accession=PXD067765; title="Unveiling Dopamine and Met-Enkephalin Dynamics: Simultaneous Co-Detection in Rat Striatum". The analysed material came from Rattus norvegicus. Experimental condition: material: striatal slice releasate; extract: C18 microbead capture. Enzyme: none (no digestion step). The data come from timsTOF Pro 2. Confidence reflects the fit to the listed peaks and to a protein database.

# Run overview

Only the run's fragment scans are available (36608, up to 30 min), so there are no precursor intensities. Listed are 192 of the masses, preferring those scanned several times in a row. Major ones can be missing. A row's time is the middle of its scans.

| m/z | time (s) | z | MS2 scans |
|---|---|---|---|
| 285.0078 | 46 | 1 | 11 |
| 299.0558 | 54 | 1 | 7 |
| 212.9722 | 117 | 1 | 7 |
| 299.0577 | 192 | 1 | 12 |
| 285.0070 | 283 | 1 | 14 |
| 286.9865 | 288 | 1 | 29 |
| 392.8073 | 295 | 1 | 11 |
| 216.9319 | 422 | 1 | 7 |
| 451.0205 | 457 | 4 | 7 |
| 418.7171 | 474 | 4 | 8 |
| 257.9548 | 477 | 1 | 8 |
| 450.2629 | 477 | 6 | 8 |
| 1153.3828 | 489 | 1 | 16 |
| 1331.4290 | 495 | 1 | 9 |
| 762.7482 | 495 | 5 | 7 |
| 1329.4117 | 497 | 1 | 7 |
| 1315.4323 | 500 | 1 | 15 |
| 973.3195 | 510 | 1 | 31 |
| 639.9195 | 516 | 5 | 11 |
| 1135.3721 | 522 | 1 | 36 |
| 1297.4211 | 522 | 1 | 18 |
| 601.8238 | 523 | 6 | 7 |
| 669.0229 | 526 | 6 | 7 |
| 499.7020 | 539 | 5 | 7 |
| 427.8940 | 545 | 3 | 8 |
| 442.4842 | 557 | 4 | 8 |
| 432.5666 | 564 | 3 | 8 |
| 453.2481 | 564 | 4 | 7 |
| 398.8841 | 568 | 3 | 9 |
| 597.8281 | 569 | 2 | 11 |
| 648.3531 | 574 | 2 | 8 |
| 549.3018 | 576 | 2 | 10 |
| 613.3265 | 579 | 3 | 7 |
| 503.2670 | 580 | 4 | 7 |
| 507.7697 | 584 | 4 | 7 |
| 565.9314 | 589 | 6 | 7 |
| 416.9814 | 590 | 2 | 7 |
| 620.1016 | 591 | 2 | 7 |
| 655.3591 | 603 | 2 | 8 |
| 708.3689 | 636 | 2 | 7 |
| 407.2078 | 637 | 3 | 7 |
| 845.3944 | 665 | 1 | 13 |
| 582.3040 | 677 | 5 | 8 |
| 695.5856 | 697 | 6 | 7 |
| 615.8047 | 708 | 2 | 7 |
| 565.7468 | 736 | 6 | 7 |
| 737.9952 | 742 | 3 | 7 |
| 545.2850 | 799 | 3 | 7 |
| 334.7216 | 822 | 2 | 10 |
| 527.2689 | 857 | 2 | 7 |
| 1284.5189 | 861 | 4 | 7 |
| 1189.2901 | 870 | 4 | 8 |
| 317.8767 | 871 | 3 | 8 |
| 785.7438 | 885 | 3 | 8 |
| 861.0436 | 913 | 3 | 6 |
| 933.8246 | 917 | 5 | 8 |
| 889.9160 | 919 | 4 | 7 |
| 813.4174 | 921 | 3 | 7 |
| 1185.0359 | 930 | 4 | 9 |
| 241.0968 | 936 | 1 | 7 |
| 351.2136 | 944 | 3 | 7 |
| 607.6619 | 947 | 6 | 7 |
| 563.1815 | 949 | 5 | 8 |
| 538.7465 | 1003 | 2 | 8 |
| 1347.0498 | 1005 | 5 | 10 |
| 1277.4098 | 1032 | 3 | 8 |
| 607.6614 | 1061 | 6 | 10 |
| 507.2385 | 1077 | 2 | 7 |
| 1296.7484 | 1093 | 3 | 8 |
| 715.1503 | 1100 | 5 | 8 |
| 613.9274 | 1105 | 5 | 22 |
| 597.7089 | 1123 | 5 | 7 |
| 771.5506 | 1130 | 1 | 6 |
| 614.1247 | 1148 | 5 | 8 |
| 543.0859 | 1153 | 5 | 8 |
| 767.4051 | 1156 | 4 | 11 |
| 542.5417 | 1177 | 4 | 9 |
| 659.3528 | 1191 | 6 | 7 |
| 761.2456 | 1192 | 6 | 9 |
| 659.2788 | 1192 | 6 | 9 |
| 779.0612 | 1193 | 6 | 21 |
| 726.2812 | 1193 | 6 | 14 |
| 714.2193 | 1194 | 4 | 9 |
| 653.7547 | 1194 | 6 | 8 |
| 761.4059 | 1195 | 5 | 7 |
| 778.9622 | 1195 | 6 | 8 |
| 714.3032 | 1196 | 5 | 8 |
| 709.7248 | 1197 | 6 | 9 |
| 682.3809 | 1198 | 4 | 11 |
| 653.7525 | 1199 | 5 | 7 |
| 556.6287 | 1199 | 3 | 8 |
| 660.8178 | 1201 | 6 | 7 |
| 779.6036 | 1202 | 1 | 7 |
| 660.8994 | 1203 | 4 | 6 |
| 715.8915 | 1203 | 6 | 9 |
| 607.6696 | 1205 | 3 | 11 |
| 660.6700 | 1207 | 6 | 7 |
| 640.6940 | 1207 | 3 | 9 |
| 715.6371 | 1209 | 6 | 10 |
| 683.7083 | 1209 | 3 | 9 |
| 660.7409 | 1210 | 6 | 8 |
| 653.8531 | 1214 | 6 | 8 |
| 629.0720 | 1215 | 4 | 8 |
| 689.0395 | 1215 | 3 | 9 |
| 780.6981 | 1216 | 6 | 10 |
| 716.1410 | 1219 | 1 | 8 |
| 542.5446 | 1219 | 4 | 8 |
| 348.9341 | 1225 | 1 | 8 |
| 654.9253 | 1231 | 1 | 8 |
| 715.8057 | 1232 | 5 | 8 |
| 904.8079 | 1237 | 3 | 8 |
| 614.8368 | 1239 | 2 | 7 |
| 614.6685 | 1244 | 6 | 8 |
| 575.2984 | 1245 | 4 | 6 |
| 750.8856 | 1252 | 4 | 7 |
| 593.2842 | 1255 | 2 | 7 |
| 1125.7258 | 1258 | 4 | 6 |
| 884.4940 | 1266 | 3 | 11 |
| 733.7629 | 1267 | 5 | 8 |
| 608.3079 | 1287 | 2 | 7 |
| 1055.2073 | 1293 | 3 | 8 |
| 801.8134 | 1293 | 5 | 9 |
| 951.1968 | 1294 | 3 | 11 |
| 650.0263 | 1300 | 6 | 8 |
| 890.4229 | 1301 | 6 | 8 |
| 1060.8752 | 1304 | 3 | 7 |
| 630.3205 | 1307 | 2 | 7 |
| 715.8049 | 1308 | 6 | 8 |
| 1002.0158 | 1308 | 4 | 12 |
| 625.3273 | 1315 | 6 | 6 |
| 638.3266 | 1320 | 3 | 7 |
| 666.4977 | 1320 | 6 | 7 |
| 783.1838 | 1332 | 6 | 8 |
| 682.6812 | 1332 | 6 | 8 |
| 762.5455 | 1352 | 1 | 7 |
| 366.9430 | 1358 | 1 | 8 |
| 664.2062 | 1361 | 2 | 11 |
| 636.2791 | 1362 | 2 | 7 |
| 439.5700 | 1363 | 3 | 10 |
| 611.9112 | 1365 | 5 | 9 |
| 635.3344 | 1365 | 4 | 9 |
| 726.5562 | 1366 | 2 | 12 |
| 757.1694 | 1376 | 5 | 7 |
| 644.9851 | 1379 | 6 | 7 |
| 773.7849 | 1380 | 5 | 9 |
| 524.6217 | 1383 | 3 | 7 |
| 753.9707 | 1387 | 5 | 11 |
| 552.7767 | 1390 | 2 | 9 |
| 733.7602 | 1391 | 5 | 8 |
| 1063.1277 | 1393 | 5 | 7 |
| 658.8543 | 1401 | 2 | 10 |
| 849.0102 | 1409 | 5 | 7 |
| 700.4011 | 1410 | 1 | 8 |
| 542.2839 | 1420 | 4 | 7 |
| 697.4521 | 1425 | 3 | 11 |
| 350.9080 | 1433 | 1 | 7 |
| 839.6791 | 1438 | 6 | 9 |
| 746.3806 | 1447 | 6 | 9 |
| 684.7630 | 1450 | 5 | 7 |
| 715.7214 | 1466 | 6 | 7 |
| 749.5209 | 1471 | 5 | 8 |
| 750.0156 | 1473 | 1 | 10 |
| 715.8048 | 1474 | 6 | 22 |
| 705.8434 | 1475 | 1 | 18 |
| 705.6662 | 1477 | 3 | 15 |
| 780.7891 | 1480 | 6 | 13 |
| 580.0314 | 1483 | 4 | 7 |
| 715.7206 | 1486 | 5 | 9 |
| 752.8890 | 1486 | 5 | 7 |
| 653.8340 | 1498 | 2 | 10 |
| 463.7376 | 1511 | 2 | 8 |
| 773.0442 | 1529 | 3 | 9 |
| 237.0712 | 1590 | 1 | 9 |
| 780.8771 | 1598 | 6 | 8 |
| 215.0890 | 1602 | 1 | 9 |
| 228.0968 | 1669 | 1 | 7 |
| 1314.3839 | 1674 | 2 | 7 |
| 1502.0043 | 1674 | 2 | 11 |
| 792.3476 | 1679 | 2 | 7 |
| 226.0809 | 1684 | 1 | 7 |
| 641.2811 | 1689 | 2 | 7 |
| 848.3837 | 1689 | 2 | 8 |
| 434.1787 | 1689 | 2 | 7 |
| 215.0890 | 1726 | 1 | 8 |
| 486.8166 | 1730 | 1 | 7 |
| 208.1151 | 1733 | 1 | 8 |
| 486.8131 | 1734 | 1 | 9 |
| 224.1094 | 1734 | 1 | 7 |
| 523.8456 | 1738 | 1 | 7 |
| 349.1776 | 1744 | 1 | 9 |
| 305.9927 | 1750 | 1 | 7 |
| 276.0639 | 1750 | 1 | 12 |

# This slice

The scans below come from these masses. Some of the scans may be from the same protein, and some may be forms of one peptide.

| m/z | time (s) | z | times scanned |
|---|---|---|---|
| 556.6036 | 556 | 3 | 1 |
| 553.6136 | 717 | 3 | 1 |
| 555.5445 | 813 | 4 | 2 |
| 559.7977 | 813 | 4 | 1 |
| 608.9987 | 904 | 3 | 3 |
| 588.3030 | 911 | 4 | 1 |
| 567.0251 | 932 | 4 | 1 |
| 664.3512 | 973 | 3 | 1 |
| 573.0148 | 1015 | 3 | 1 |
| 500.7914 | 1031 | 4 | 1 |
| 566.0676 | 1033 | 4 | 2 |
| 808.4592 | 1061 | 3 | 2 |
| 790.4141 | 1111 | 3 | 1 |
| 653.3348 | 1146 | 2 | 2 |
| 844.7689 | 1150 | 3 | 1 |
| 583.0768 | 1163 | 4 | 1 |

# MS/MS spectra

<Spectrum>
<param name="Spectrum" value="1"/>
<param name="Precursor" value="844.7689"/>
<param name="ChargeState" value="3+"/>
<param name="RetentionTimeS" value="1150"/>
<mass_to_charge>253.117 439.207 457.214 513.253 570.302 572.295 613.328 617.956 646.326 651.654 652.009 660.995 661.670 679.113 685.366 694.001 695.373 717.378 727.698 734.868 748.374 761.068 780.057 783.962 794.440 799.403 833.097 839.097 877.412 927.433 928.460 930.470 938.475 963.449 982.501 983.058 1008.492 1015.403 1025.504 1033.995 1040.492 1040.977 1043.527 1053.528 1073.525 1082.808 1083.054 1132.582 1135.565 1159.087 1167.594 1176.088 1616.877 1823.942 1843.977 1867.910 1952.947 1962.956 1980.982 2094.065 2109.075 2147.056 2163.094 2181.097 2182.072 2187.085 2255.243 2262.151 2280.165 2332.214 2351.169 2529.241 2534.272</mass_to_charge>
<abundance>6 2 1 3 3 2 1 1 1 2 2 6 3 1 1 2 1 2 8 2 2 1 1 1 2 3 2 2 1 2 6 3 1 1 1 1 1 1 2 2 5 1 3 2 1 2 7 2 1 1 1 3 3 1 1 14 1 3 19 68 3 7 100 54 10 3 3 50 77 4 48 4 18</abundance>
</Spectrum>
Shortlist:
1. KNVTELNEPLSNEERNLLSVAY - firm, 99%
Ions assigned: {"y2": 253.117, "y4": 439.207, "b5": 572.295, "b6": 685.366, "b7": 799.403, "b8": 928.460, "b9": 1025.504, "b9^2+": 513.253, "b11^2+": 613.328, "b13^2+": 734.868, "b15^2+": 877.412, "b16": 1867.910, "b17": 1980.982, "b18": 2094.065, "b19": 2181.097, "b20": 2280.165, "b21": 2351.169, "b21^2+": 1176.088, "b9-17": 1008.492, "b17-18": 1962.956, "b17-17^2+": 982.501, "b19-18": 2163.094, "b20-18": 2262.151, "b21-17^2+": 1167.594, "precursor-17^3+": 839.097, "b19 M+1": 2182.072}

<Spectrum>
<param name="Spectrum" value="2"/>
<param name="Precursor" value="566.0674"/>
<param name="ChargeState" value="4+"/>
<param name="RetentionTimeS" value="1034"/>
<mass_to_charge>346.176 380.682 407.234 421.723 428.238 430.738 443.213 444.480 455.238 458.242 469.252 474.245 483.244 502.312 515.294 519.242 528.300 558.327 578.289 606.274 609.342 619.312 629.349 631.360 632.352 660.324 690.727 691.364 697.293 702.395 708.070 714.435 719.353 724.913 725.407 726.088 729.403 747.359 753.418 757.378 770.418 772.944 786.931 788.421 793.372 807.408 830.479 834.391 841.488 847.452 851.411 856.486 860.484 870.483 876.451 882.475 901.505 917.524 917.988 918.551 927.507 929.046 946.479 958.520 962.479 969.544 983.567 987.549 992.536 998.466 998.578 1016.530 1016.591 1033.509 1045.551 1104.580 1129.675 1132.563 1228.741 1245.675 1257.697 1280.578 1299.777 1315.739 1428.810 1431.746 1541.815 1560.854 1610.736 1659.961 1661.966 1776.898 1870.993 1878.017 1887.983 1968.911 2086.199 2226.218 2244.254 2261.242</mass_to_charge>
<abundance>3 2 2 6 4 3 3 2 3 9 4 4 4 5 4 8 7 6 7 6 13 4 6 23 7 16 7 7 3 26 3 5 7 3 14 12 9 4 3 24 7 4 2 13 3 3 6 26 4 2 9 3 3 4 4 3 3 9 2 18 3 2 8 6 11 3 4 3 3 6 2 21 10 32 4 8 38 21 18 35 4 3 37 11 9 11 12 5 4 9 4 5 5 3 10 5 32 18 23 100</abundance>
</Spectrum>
Shortlist:
1. SSSTRSIDKAVLVSKAEELLK - firm, 99%
Ions assigned: {"y4": 502.312, "y5": 631.360, "y6": 702.395, "y7": 830.479, "y8": 917.524, "y9": 1016.591, "y10": 1129.675, "y11": 1228.741, "y12": 1299.777, "y13^2+": 714.435, "y20^3+": 725.407, "b5": 519.242, "b6": 606.274, "b7": 719.353, "b8": 834.391, "b9": 962.479, "b10": 1033.509, "b11": 1132.563, "b12": 1245.675, "b14": 1431.746, "y7-17^2+": 407.234, "y9-18": 998.578, "b15-18": 1541.815, "b16-17^2+": 807.408, "b18-18": 1870.993, "b19-18^2+": 992.536, "a6": 578.289, "a7": 691.364, "a11": 1104.580, "precursor": 2261.242, "int IDKA": 428.238, "int AEEL": 443.213}

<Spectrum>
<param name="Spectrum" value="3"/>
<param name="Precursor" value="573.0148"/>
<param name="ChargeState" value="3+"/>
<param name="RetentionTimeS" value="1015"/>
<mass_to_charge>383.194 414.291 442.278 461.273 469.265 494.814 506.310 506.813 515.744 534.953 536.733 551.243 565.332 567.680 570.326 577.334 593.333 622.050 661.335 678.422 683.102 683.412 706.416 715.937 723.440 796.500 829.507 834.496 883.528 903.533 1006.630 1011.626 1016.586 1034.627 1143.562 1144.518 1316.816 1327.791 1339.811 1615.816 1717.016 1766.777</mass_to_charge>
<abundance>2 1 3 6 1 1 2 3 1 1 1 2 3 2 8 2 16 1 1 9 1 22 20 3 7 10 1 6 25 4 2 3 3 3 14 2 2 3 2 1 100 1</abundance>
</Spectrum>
Shortlist:
1. RPEPLLKSIIQRPLG - firm, 99%
Ions assigned: {"y4": 442.278, "y5": 570.326, "y6": 683.412, "y7": 796.500, "y8": 883.528, "y9": 1011.626, "y9^2+": 506.310, "b3": 383.194, "b5": 593.333, "b6": 706.416, "b7": 834.496, "b8^2+": 461.273, "b9": 1034.627, "y12-18": 1316.816, "y13-18^2+": 723.440, "b8-18": 903.533, "b9-18": 1016.586, "a5": 565.332, "a6": 678.422, "a9": 1006.630, "precursor": 1717.016}

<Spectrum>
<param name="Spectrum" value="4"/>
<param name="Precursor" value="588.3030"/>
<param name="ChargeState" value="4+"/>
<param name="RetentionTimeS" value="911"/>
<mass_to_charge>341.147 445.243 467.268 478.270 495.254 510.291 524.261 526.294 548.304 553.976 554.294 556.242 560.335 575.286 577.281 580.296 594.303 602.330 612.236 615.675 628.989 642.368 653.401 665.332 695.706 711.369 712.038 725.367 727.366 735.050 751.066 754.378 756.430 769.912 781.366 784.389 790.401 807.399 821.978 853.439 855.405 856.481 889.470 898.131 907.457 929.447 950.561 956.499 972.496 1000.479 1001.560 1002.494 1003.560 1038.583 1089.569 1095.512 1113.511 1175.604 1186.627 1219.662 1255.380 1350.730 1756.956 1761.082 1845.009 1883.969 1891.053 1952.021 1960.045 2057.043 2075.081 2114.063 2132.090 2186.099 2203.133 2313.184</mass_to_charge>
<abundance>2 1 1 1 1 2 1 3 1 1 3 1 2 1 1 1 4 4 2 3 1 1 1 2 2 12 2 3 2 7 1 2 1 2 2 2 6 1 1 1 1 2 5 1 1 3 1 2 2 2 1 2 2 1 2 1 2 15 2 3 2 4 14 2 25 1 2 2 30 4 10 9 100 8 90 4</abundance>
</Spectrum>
Shortlist:
1. FAGDDAPRAVFPSIVGRPRHQG - good, 90%
Ions assigned: {"y3": 341.147, "y5": 594.303, "y9^2+": 510.291, "y11^2+": 602.330, "y12": 1350.730, "y17": 1845.009, "y17^3+": 615.675, "y18": 1960.045, "y19": 2075.081, "y20": 2132.090, "y20^3+": 711.369, "y21": 2203.133, "y21^3+": 735.050, "b10": 1000.479, "y5-17": 577.281, "y7-17": 790.401, "y8-17": 889.470, "y8-17^2+": 445.243, "y10-17": 1089.569, "y11-17": 1186.627, "y19-18": 2057.043, "y20-18": 2114.063, "y21-17": 2186.099, "precursor^2+": 1175.604}

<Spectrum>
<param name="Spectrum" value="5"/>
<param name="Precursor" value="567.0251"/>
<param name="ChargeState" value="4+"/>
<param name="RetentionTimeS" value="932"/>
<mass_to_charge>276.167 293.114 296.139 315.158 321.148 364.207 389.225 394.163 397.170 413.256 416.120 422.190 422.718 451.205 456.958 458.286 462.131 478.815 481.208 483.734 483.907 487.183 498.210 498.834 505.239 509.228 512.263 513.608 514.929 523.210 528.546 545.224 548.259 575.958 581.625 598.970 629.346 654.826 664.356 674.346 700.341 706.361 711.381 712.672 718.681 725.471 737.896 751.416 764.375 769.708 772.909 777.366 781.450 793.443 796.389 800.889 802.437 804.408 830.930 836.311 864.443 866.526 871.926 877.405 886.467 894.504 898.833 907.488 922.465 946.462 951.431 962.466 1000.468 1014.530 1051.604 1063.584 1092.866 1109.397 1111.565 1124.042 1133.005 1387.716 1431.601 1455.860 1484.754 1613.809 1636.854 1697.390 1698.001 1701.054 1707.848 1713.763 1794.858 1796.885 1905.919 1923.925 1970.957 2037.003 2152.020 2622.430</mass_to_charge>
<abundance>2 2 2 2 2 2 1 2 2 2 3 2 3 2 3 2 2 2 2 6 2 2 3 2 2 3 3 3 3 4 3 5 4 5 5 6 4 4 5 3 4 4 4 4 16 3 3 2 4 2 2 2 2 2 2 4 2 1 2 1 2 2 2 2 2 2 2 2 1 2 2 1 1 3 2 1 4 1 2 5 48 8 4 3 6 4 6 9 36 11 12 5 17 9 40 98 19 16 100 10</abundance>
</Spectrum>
Shortlist:
1. LDLLPNAESPVHWPEQPEGH - speculative, 35%
Ions assigned: {"y7^2+": 397.170, "y12^2+": 700.341, "y15": 1713.763, "y18": 2037.003, "y19": 2152.020, "b17": 1923.925, "b17^2+": 962.466, "y8-18^2+": 481.208, "b17-18": 1905.919}

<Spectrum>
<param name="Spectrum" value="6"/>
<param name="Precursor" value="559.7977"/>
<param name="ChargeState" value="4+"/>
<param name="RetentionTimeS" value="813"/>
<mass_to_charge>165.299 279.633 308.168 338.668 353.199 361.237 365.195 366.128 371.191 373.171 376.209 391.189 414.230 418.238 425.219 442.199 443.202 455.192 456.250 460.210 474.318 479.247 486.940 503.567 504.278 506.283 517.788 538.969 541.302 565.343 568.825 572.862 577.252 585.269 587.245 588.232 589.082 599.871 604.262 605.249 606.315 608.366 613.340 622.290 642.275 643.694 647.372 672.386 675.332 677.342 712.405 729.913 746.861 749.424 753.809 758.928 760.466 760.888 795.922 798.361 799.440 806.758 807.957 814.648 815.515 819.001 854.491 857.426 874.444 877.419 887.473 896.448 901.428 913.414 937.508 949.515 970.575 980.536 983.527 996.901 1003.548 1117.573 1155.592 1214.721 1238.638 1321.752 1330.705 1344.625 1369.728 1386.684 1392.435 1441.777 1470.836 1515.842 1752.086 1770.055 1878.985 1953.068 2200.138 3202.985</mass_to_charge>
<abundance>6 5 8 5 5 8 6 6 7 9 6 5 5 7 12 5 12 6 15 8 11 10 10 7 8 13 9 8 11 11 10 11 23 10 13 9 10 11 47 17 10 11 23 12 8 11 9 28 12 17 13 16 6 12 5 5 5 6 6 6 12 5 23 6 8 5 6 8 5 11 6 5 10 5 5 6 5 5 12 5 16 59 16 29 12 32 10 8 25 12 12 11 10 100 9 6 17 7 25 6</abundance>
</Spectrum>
Shortlist:
1. QKDSYVGDEAQSKRGILTLK - good, 90%
Ions assigned: {"y3": 361.237, "y4": 474.318, "y11": 1214.721, "y12^2+": 672.386, "y13^2+": 729.913, "y13^3+": 486.940, "y14": 1515.842, "y15^2+": 807.957, "y15^3+": 538.969, "b5": 622.290, "y13-17": 1441.777, "y14-18^2+": 749.424, "y15-17^2+": 799.440, "b4-17": 442.199, "b5-18": 604.262, "b5-17": 605.249, "int DSY": 366.128}

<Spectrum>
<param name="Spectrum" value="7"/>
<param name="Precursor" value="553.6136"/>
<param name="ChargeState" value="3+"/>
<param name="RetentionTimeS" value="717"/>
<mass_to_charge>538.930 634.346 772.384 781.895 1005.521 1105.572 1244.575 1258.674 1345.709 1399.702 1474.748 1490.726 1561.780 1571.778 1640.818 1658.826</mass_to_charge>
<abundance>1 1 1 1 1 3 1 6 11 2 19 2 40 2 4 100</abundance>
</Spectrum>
Shortlist:
1. PSESPRAQATSRLSTA - good, 90%
Ions assigned: {"y6": 634.346, "y10": 1005.521, "y12": 1258.674, "y13": 1345.709, "y14": 1474.748, "y15": 1561.780, "y15-18^2+": 772.384, "precursor": 1658.826}

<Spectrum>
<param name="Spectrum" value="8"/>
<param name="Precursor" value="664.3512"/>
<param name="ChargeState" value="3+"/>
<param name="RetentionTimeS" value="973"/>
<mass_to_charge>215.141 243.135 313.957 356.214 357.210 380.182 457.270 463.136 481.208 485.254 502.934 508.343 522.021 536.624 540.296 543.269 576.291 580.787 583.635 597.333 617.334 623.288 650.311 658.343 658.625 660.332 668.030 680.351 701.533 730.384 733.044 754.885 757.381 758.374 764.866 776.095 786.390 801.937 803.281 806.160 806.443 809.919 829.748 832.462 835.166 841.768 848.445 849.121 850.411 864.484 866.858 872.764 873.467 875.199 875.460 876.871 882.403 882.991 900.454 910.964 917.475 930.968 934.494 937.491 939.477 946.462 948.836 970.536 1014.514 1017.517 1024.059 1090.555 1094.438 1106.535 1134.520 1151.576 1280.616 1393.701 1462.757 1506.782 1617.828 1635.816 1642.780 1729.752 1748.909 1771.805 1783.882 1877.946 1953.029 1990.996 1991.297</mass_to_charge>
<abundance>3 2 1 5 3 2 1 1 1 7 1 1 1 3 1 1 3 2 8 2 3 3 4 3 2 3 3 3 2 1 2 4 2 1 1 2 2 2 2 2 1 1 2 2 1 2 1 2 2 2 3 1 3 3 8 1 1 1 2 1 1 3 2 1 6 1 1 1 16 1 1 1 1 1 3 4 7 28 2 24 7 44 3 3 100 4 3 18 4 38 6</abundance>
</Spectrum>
Shortlist:
1. LELEILEHPQEERKVE - firm, 99%
Ions assigned: {"y8": 1014.514, "y9": 1151.576, "y9^2+": 576.291, "y10": 1280.616, "y11": 1393.701, "y12": 1506.782, "y13": 1635.816, "y14": 1748.909, "y14^3+": 583.635, "y15": 1877.946, "y15^2+": 939.477, "b2": 243.135, "b3": 356.214, "b4": 485.254, "y3-18": 357.210, "y13-18": 1617.828, "y15-17^2+": 930.968, "a2": 215.141, "a4": 457.270, "precursor-18^3+": 658.343}

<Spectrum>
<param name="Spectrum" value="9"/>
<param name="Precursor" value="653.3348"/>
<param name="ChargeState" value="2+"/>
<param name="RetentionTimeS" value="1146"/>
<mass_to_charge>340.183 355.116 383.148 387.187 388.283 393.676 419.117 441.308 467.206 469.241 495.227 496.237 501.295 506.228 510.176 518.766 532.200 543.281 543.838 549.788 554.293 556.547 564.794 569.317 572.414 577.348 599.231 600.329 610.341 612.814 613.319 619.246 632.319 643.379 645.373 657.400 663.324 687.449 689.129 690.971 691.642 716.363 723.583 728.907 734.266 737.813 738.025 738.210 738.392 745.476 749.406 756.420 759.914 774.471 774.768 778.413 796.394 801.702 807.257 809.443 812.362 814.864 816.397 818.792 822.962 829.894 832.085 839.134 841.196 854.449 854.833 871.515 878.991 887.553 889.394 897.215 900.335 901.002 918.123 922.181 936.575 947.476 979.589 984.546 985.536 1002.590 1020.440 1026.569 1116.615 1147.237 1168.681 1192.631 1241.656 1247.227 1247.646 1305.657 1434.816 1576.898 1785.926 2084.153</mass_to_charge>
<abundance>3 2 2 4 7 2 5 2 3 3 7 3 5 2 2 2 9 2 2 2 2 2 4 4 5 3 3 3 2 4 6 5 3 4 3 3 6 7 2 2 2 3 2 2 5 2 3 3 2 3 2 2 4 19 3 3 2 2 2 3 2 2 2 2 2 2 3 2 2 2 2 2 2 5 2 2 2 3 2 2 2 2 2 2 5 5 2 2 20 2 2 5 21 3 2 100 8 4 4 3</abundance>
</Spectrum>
Shortlist:
1. [Acetyl]-M[Oxidation]DNLSDALKKL - good, 95%
Ions assigned: {"y3": 388.283, "y5": 572.414, "y6": 687.449, "y7": 774.471, "y8": 887.553, "y9^2+": 501.295, "y10": 1116.615, "b3": 419.117, "b4": 532.200, "b5": 619.246, "b6": 734.266, "y9-17": 984.546, "precursor": 1305.657, "int LSDA": 387.187}

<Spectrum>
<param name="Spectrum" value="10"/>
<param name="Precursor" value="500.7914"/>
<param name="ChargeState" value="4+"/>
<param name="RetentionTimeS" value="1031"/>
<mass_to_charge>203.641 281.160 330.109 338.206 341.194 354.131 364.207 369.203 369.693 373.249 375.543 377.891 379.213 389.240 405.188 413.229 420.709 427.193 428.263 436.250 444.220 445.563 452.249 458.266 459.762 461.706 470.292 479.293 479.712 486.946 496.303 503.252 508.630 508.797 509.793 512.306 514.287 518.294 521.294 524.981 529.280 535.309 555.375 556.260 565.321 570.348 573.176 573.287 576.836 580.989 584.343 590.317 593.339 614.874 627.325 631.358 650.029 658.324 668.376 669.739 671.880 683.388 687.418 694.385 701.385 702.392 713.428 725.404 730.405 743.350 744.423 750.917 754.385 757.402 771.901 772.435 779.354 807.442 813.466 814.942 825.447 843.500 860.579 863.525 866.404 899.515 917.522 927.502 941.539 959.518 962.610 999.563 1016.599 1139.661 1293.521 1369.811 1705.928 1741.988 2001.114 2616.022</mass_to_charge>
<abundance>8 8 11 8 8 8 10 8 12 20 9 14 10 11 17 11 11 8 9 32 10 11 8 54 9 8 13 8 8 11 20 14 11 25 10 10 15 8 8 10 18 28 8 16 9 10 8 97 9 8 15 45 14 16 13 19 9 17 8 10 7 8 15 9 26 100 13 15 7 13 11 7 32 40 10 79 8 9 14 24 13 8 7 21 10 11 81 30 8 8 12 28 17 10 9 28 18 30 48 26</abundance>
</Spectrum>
Compared with scan 2, the neutral mass is about 261.10 Da lighter. Shared peaks include that scan's y5, y6, y8 and y9. Shifted by that mass: that scan's b8 to 573.287 (b5 here), b9 to 701.385 (b6 here).
Shortlist:
1. TRSIDKAVLVSKAEELLK - firm, 99%
Ions assigned: {"y5": 631.358, "y6": 702.392, "y8": 917.522, "y9": 1016.599, "y9^2+": 508.797, "y11^2+": 614.874, "b4": 458.266, "b5": 573.287, "b6": 701.385, "b7": 772.435, "b8^2+": 436.250, "b13": 1369.811, "b16^3+": 580.989, "y7-17": 813.466, "y8-18": 899.515, "y9-17": 999.563, "y17-17^2+": 941.539, "b5-17": 556.260, "b6-18": 683.388, "b11-18^2+": 576.836, "a7": 744.423, "precursor-18^4+": 496.303}

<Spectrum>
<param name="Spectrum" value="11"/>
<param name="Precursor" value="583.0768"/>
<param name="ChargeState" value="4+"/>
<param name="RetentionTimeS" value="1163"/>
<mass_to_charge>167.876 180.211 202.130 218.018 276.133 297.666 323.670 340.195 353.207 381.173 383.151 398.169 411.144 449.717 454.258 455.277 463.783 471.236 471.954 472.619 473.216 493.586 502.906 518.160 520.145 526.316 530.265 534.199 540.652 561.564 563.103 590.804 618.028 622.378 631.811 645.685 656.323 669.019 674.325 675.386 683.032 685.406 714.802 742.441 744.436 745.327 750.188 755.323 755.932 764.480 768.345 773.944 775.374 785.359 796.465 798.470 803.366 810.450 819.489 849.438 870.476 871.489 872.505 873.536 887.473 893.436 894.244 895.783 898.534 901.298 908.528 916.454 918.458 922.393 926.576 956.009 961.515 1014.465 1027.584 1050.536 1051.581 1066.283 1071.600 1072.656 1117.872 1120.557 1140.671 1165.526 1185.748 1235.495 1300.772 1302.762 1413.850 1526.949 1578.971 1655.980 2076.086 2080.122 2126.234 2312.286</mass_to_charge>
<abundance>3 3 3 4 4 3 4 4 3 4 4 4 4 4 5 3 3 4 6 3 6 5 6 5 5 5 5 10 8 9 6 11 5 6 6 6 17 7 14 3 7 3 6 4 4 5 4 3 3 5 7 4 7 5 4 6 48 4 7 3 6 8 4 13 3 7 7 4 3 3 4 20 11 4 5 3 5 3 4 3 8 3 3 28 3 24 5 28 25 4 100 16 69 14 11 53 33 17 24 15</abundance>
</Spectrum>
Shortlist:
1. SDKETIEIIDLAKKDLEKLK - good, 90%
Ions assigned: {"y7": 873.536, "y9": 1072.656, "y10": 1185.748, "y11": 1300.772, "y12": 1413.850, "y12^3+": 471.954, "y13": 1526.949, "y14": 1655.980, "b6": 674.325, "b7": 803.366, "b8": 916.454, "y14-18^2+": 819.489, "y16-18^2+": 926.576, "b6-18": 656.323, "b7-18": 785.359, "b8-18^2+": 449.717, "a7": 775.374, "int IIDL": 455.277, "int EIID": 471.236, "int ETIE": 473.216}

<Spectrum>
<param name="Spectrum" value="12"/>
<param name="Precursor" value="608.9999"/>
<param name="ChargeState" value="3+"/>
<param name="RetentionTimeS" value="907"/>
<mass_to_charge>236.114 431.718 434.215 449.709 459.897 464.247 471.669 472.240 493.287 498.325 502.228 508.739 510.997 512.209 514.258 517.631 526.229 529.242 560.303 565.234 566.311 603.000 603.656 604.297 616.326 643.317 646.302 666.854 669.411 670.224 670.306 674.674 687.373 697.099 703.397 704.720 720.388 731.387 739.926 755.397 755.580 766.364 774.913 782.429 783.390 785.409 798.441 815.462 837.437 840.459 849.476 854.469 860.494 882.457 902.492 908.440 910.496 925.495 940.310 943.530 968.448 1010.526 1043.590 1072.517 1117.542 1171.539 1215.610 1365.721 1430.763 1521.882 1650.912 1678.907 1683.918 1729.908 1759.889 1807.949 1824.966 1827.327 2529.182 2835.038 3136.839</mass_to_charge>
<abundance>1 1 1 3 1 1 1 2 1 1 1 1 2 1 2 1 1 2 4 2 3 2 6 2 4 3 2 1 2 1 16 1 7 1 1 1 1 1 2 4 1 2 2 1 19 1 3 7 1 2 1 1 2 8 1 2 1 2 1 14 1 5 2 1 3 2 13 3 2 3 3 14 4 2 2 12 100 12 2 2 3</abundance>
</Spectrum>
Shortlist:
1. [Acetyl]-VDREQLVQKARLAEQ - firm, 99%
Ions assigned: {"y5": 616.326, "y6": 687.373, "y7": 815.462, "y8": 943.530, "y14": 1683.918, "b5": 670.306, "b6": 783.390, "b7": 882.457, "b8": 1010.526, "b11": 1365.721, "b12^2+": 739.926, "b14": 1678.907, "y7-17": 798.441, "y8-18": 925.495, "b6-17": 766.364, "b12-17^2+": 731.387, "a6": 755.397, "a7": 854.469, "a14": 1650.912, "precursor-18^3+": 603.000, "precursor": 1824.966}

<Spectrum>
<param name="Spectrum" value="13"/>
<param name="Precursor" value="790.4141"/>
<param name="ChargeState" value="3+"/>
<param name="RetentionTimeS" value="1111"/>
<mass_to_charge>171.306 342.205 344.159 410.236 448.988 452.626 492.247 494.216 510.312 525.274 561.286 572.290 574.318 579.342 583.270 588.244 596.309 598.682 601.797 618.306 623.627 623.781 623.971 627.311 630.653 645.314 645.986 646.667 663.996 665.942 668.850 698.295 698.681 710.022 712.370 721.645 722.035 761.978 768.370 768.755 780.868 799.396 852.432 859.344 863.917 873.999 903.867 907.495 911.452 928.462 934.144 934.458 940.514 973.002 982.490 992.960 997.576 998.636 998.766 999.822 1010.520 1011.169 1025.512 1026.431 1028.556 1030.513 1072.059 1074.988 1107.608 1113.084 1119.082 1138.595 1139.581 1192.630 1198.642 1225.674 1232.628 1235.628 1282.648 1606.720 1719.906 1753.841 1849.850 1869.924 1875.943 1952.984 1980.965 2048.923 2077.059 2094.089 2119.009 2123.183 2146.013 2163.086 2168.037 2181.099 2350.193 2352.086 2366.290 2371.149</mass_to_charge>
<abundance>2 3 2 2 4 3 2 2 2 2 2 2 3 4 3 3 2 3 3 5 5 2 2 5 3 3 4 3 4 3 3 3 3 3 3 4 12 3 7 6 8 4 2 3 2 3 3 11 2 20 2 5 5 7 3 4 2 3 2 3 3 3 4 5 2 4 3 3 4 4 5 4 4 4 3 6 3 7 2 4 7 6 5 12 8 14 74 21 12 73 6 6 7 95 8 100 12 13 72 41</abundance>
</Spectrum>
Relative to scan 1, this peptide measures about 163.06 Da lighter. The peaks in common include that scan's b5, b8, b9, b17, b18 and b19.
Shortlist:
1. KNVTELNEPLSNEERNLLSVA - firm, 98%
Ions assigned: {"y9": 1030.513, "b3": 342.205, "b5": 572.290, "b8": 928.462, "b9": 1025.512, "b10": 1138.595, "b11": 1225.674, "b14^2+": 799.396, "b15": 1753.841, "b16^2+": 934.458, "b17": 1980.965, "b18": 2094.089, "b19": 2181.099, "y13-18^2+": 712.370, "b8-17": 911.452, "b10-17^2+": 561.286, "b16-18": 1849.850, "b17-17^2+": 982.490, "b18-17": 2077.059, "b19-18": 2163.086, "a17": 1952.984, "b10 M+1": 1139.581}

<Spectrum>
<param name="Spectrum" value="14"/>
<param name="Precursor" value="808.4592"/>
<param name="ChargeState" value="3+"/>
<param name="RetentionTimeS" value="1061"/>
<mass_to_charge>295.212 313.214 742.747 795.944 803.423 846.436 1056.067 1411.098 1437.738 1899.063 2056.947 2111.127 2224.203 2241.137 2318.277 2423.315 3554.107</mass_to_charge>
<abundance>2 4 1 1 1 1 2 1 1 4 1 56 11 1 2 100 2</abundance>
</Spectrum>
Shortlist:
1. AKIPDSIISRGVQVLPRDTASLS - tentative, 60%
Ions assigned: {"y8": 846.436, "y18": 1899.063, "y20": 2111.127, "y20^2+": 1056.067, "y21": 2224.203, "b3": 313.214, "b22": 2318.277, "b3-18": 295.212, "precursor": 2423.315}

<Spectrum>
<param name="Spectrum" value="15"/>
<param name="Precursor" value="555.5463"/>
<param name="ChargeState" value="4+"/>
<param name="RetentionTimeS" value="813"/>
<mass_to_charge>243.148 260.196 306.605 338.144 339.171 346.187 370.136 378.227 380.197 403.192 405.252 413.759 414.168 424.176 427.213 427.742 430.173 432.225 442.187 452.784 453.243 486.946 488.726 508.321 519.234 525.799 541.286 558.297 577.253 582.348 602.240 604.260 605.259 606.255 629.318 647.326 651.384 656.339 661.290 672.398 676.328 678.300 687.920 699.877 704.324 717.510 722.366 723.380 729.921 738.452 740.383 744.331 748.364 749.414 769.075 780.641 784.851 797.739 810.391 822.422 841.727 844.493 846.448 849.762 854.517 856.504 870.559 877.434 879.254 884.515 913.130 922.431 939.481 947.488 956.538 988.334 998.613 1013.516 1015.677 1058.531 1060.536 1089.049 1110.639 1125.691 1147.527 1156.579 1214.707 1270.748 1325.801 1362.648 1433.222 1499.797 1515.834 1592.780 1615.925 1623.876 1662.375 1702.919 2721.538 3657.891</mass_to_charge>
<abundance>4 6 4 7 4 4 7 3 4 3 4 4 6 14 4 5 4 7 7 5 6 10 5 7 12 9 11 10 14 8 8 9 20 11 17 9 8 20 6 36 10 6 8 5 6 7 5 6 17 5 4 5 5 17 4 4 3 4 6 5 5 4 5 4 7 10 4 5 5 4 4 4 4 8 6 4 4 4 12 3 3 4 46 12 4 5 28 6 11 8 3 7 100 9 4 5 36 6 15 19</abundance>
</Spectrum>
Relative to scan 6, this peptide measures about 17.01 Da lighter. Recurring here: that scan's y12^2+, y13^2+, y13^3+ and y14.
Shortlist:
1. [Gln->pyro-Glu]-QKDSYVGDEAQSKRGILTLK - good, 90%
Ions assigned: {"y2": 260.196, "y9": 1015.677, "y9^2+": 508.321, "y12^2+": 672.398, "y13^2+": 729.921, "y13^3+": 486.946, "y14": 1515.834, "b4": 442.187, "b5": 605.259, "b6": 704.324, "y9-17": 998.613, "y10-18": 1125.691, "y12-18": 1325.801, "y14-18^2+": 749.414, "b3-17": 338.144, "b4-18": 424.176, "b7-17": 744.331, "b8-17^2+": 430.173, "a5": 577.253, "a6": 676.328, "precursor^3+": 740.383, "b5 M+1": 606.255}

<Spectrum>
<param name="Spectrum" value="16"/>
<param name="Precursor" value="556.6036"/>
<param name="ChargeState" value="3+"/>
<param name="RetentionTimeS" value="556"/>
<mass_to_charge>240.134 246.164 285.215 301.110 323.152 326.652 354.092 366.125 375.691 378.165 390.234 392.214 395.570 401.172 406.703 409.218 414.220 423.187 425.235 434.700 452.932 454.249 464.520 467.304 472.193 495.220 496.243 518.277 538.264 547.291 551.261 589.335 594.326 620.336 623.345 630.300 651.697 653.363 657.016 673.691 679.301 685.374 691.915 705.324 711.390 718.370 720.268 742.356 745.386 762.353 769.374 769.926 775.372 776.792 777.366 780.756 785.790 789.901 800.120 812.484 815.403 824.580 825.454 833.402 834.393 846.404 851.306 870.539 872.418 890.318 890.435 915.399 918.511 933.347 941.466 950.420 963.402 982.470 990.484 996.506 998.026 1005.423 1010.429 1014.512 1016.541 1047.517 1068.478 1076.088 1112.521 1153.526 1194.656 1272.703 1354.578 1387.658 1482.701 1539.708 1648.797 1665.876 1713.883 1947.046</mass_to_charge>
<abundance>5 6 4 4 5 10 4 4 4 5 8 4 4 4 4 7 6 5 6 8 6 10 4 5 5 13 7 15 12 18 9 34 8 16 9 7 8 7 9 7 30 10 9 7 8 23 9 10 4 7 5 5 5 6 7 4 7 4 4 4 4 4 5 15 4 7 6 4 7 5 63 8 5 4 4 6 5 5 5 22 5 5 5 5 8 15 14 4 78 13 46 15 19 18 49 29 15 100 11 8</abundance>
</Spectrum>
Shortlist:
1. GQKDSYVGDEAQSKR - firm, 99%
Ions assigned: {"y3": 390.234, "y5": 589.335, "y6": 718.370, "y7": 833.402, "y8": 890.435, "y12": 1354.578, "y13": 1482.701, "b6": 679.301, "b9": 950.420, "y7-18": 815.403, "y8-18": 872.418, "precursor^2+": 834.393, "int DSY": 366.125}

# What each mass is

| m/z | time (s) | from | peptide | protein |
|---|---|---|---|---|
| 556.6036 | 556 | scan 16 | GQKDSYVGDEAQSKR | Actg1 (or a close relative) |
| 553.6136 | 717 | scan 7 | PSESPRAQATSRLSTA | Gphn |
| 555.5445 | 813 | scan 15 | [Gln->pyro-Glu]-QKDSYVGDEAQSKRGILTLK | Actg1 (or a close relative) |
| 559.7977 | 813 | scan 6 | QKDSYVGDEAQSKRGILTLK | Actg1 (or a close relative) |
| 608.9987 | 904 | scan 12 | [Acetyl]-VDREQLVQKARLAEQ | Ywhag |
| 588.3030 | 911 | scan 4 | FAGDDAPRAVFPSIVGRPRHQG | Actg1 (or a close relative) |
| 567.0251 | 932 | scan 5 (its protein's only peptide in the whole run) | LDLLPNAESPVHWPEQPEGH (only a guess) | Med26, if the peptide is right (rests on one peptide) |
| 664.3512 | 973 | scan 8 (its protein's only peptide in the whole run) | LELEILEHPQEERKVE | Eif4g3 (rests on one peptide) |
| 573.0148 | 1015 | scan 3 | RPEPLLKSIIQRPLG | Dlgap2 |
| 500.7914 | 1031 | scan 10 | TRSIDKAVLVSKAEELLK | Dlgap2 |
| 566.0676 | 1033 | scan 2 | SSSTRSIDKAVLVSKAEELLK | Dlgap2 |
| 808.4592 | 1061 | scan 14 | AKIPDSIISRGVQVLPRDTASLS (uncertain) | Gphn, if the peptide is right |
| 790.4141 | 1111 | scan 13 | KNVTELNEPLSNEERNLLSVA | Ywhag |
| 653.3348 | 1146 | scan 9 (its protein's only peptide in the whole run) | [Acetyl]-M[Oxidation]DNLSDALKKL | Rap1gds1 (rests on one peptide) |
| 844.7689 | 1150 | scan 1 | KNVTELNEPLSNEERNLLSVAY | Ywhag |
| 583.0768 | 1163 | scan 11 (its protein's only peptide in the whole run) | SDKETIEIIDLAKKDLEKLK | Kif21a (rests on one peptide) |

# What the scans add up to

- Scans 1, 12 and 13: 3 peptides of 14-3-3 protein gamma (Ywhag, P61983). These scans cover residues 2-16 and 28-49 of its 247 residues.
- Scans 2, 3 and 10: 3 peptides of Disks large-associated protein 2 (Dlgap2, P97837). These scans cover residues 466-480 and 695-715 of its 1059 residues.
- Scans 4, 6, 15 and 16: 3 peptides of Actin, cytoplasmic 2 (Actg1, P63259). These scans cover residues 21-42 and 48-68 of its 375 residues. Each could also come from a close relative.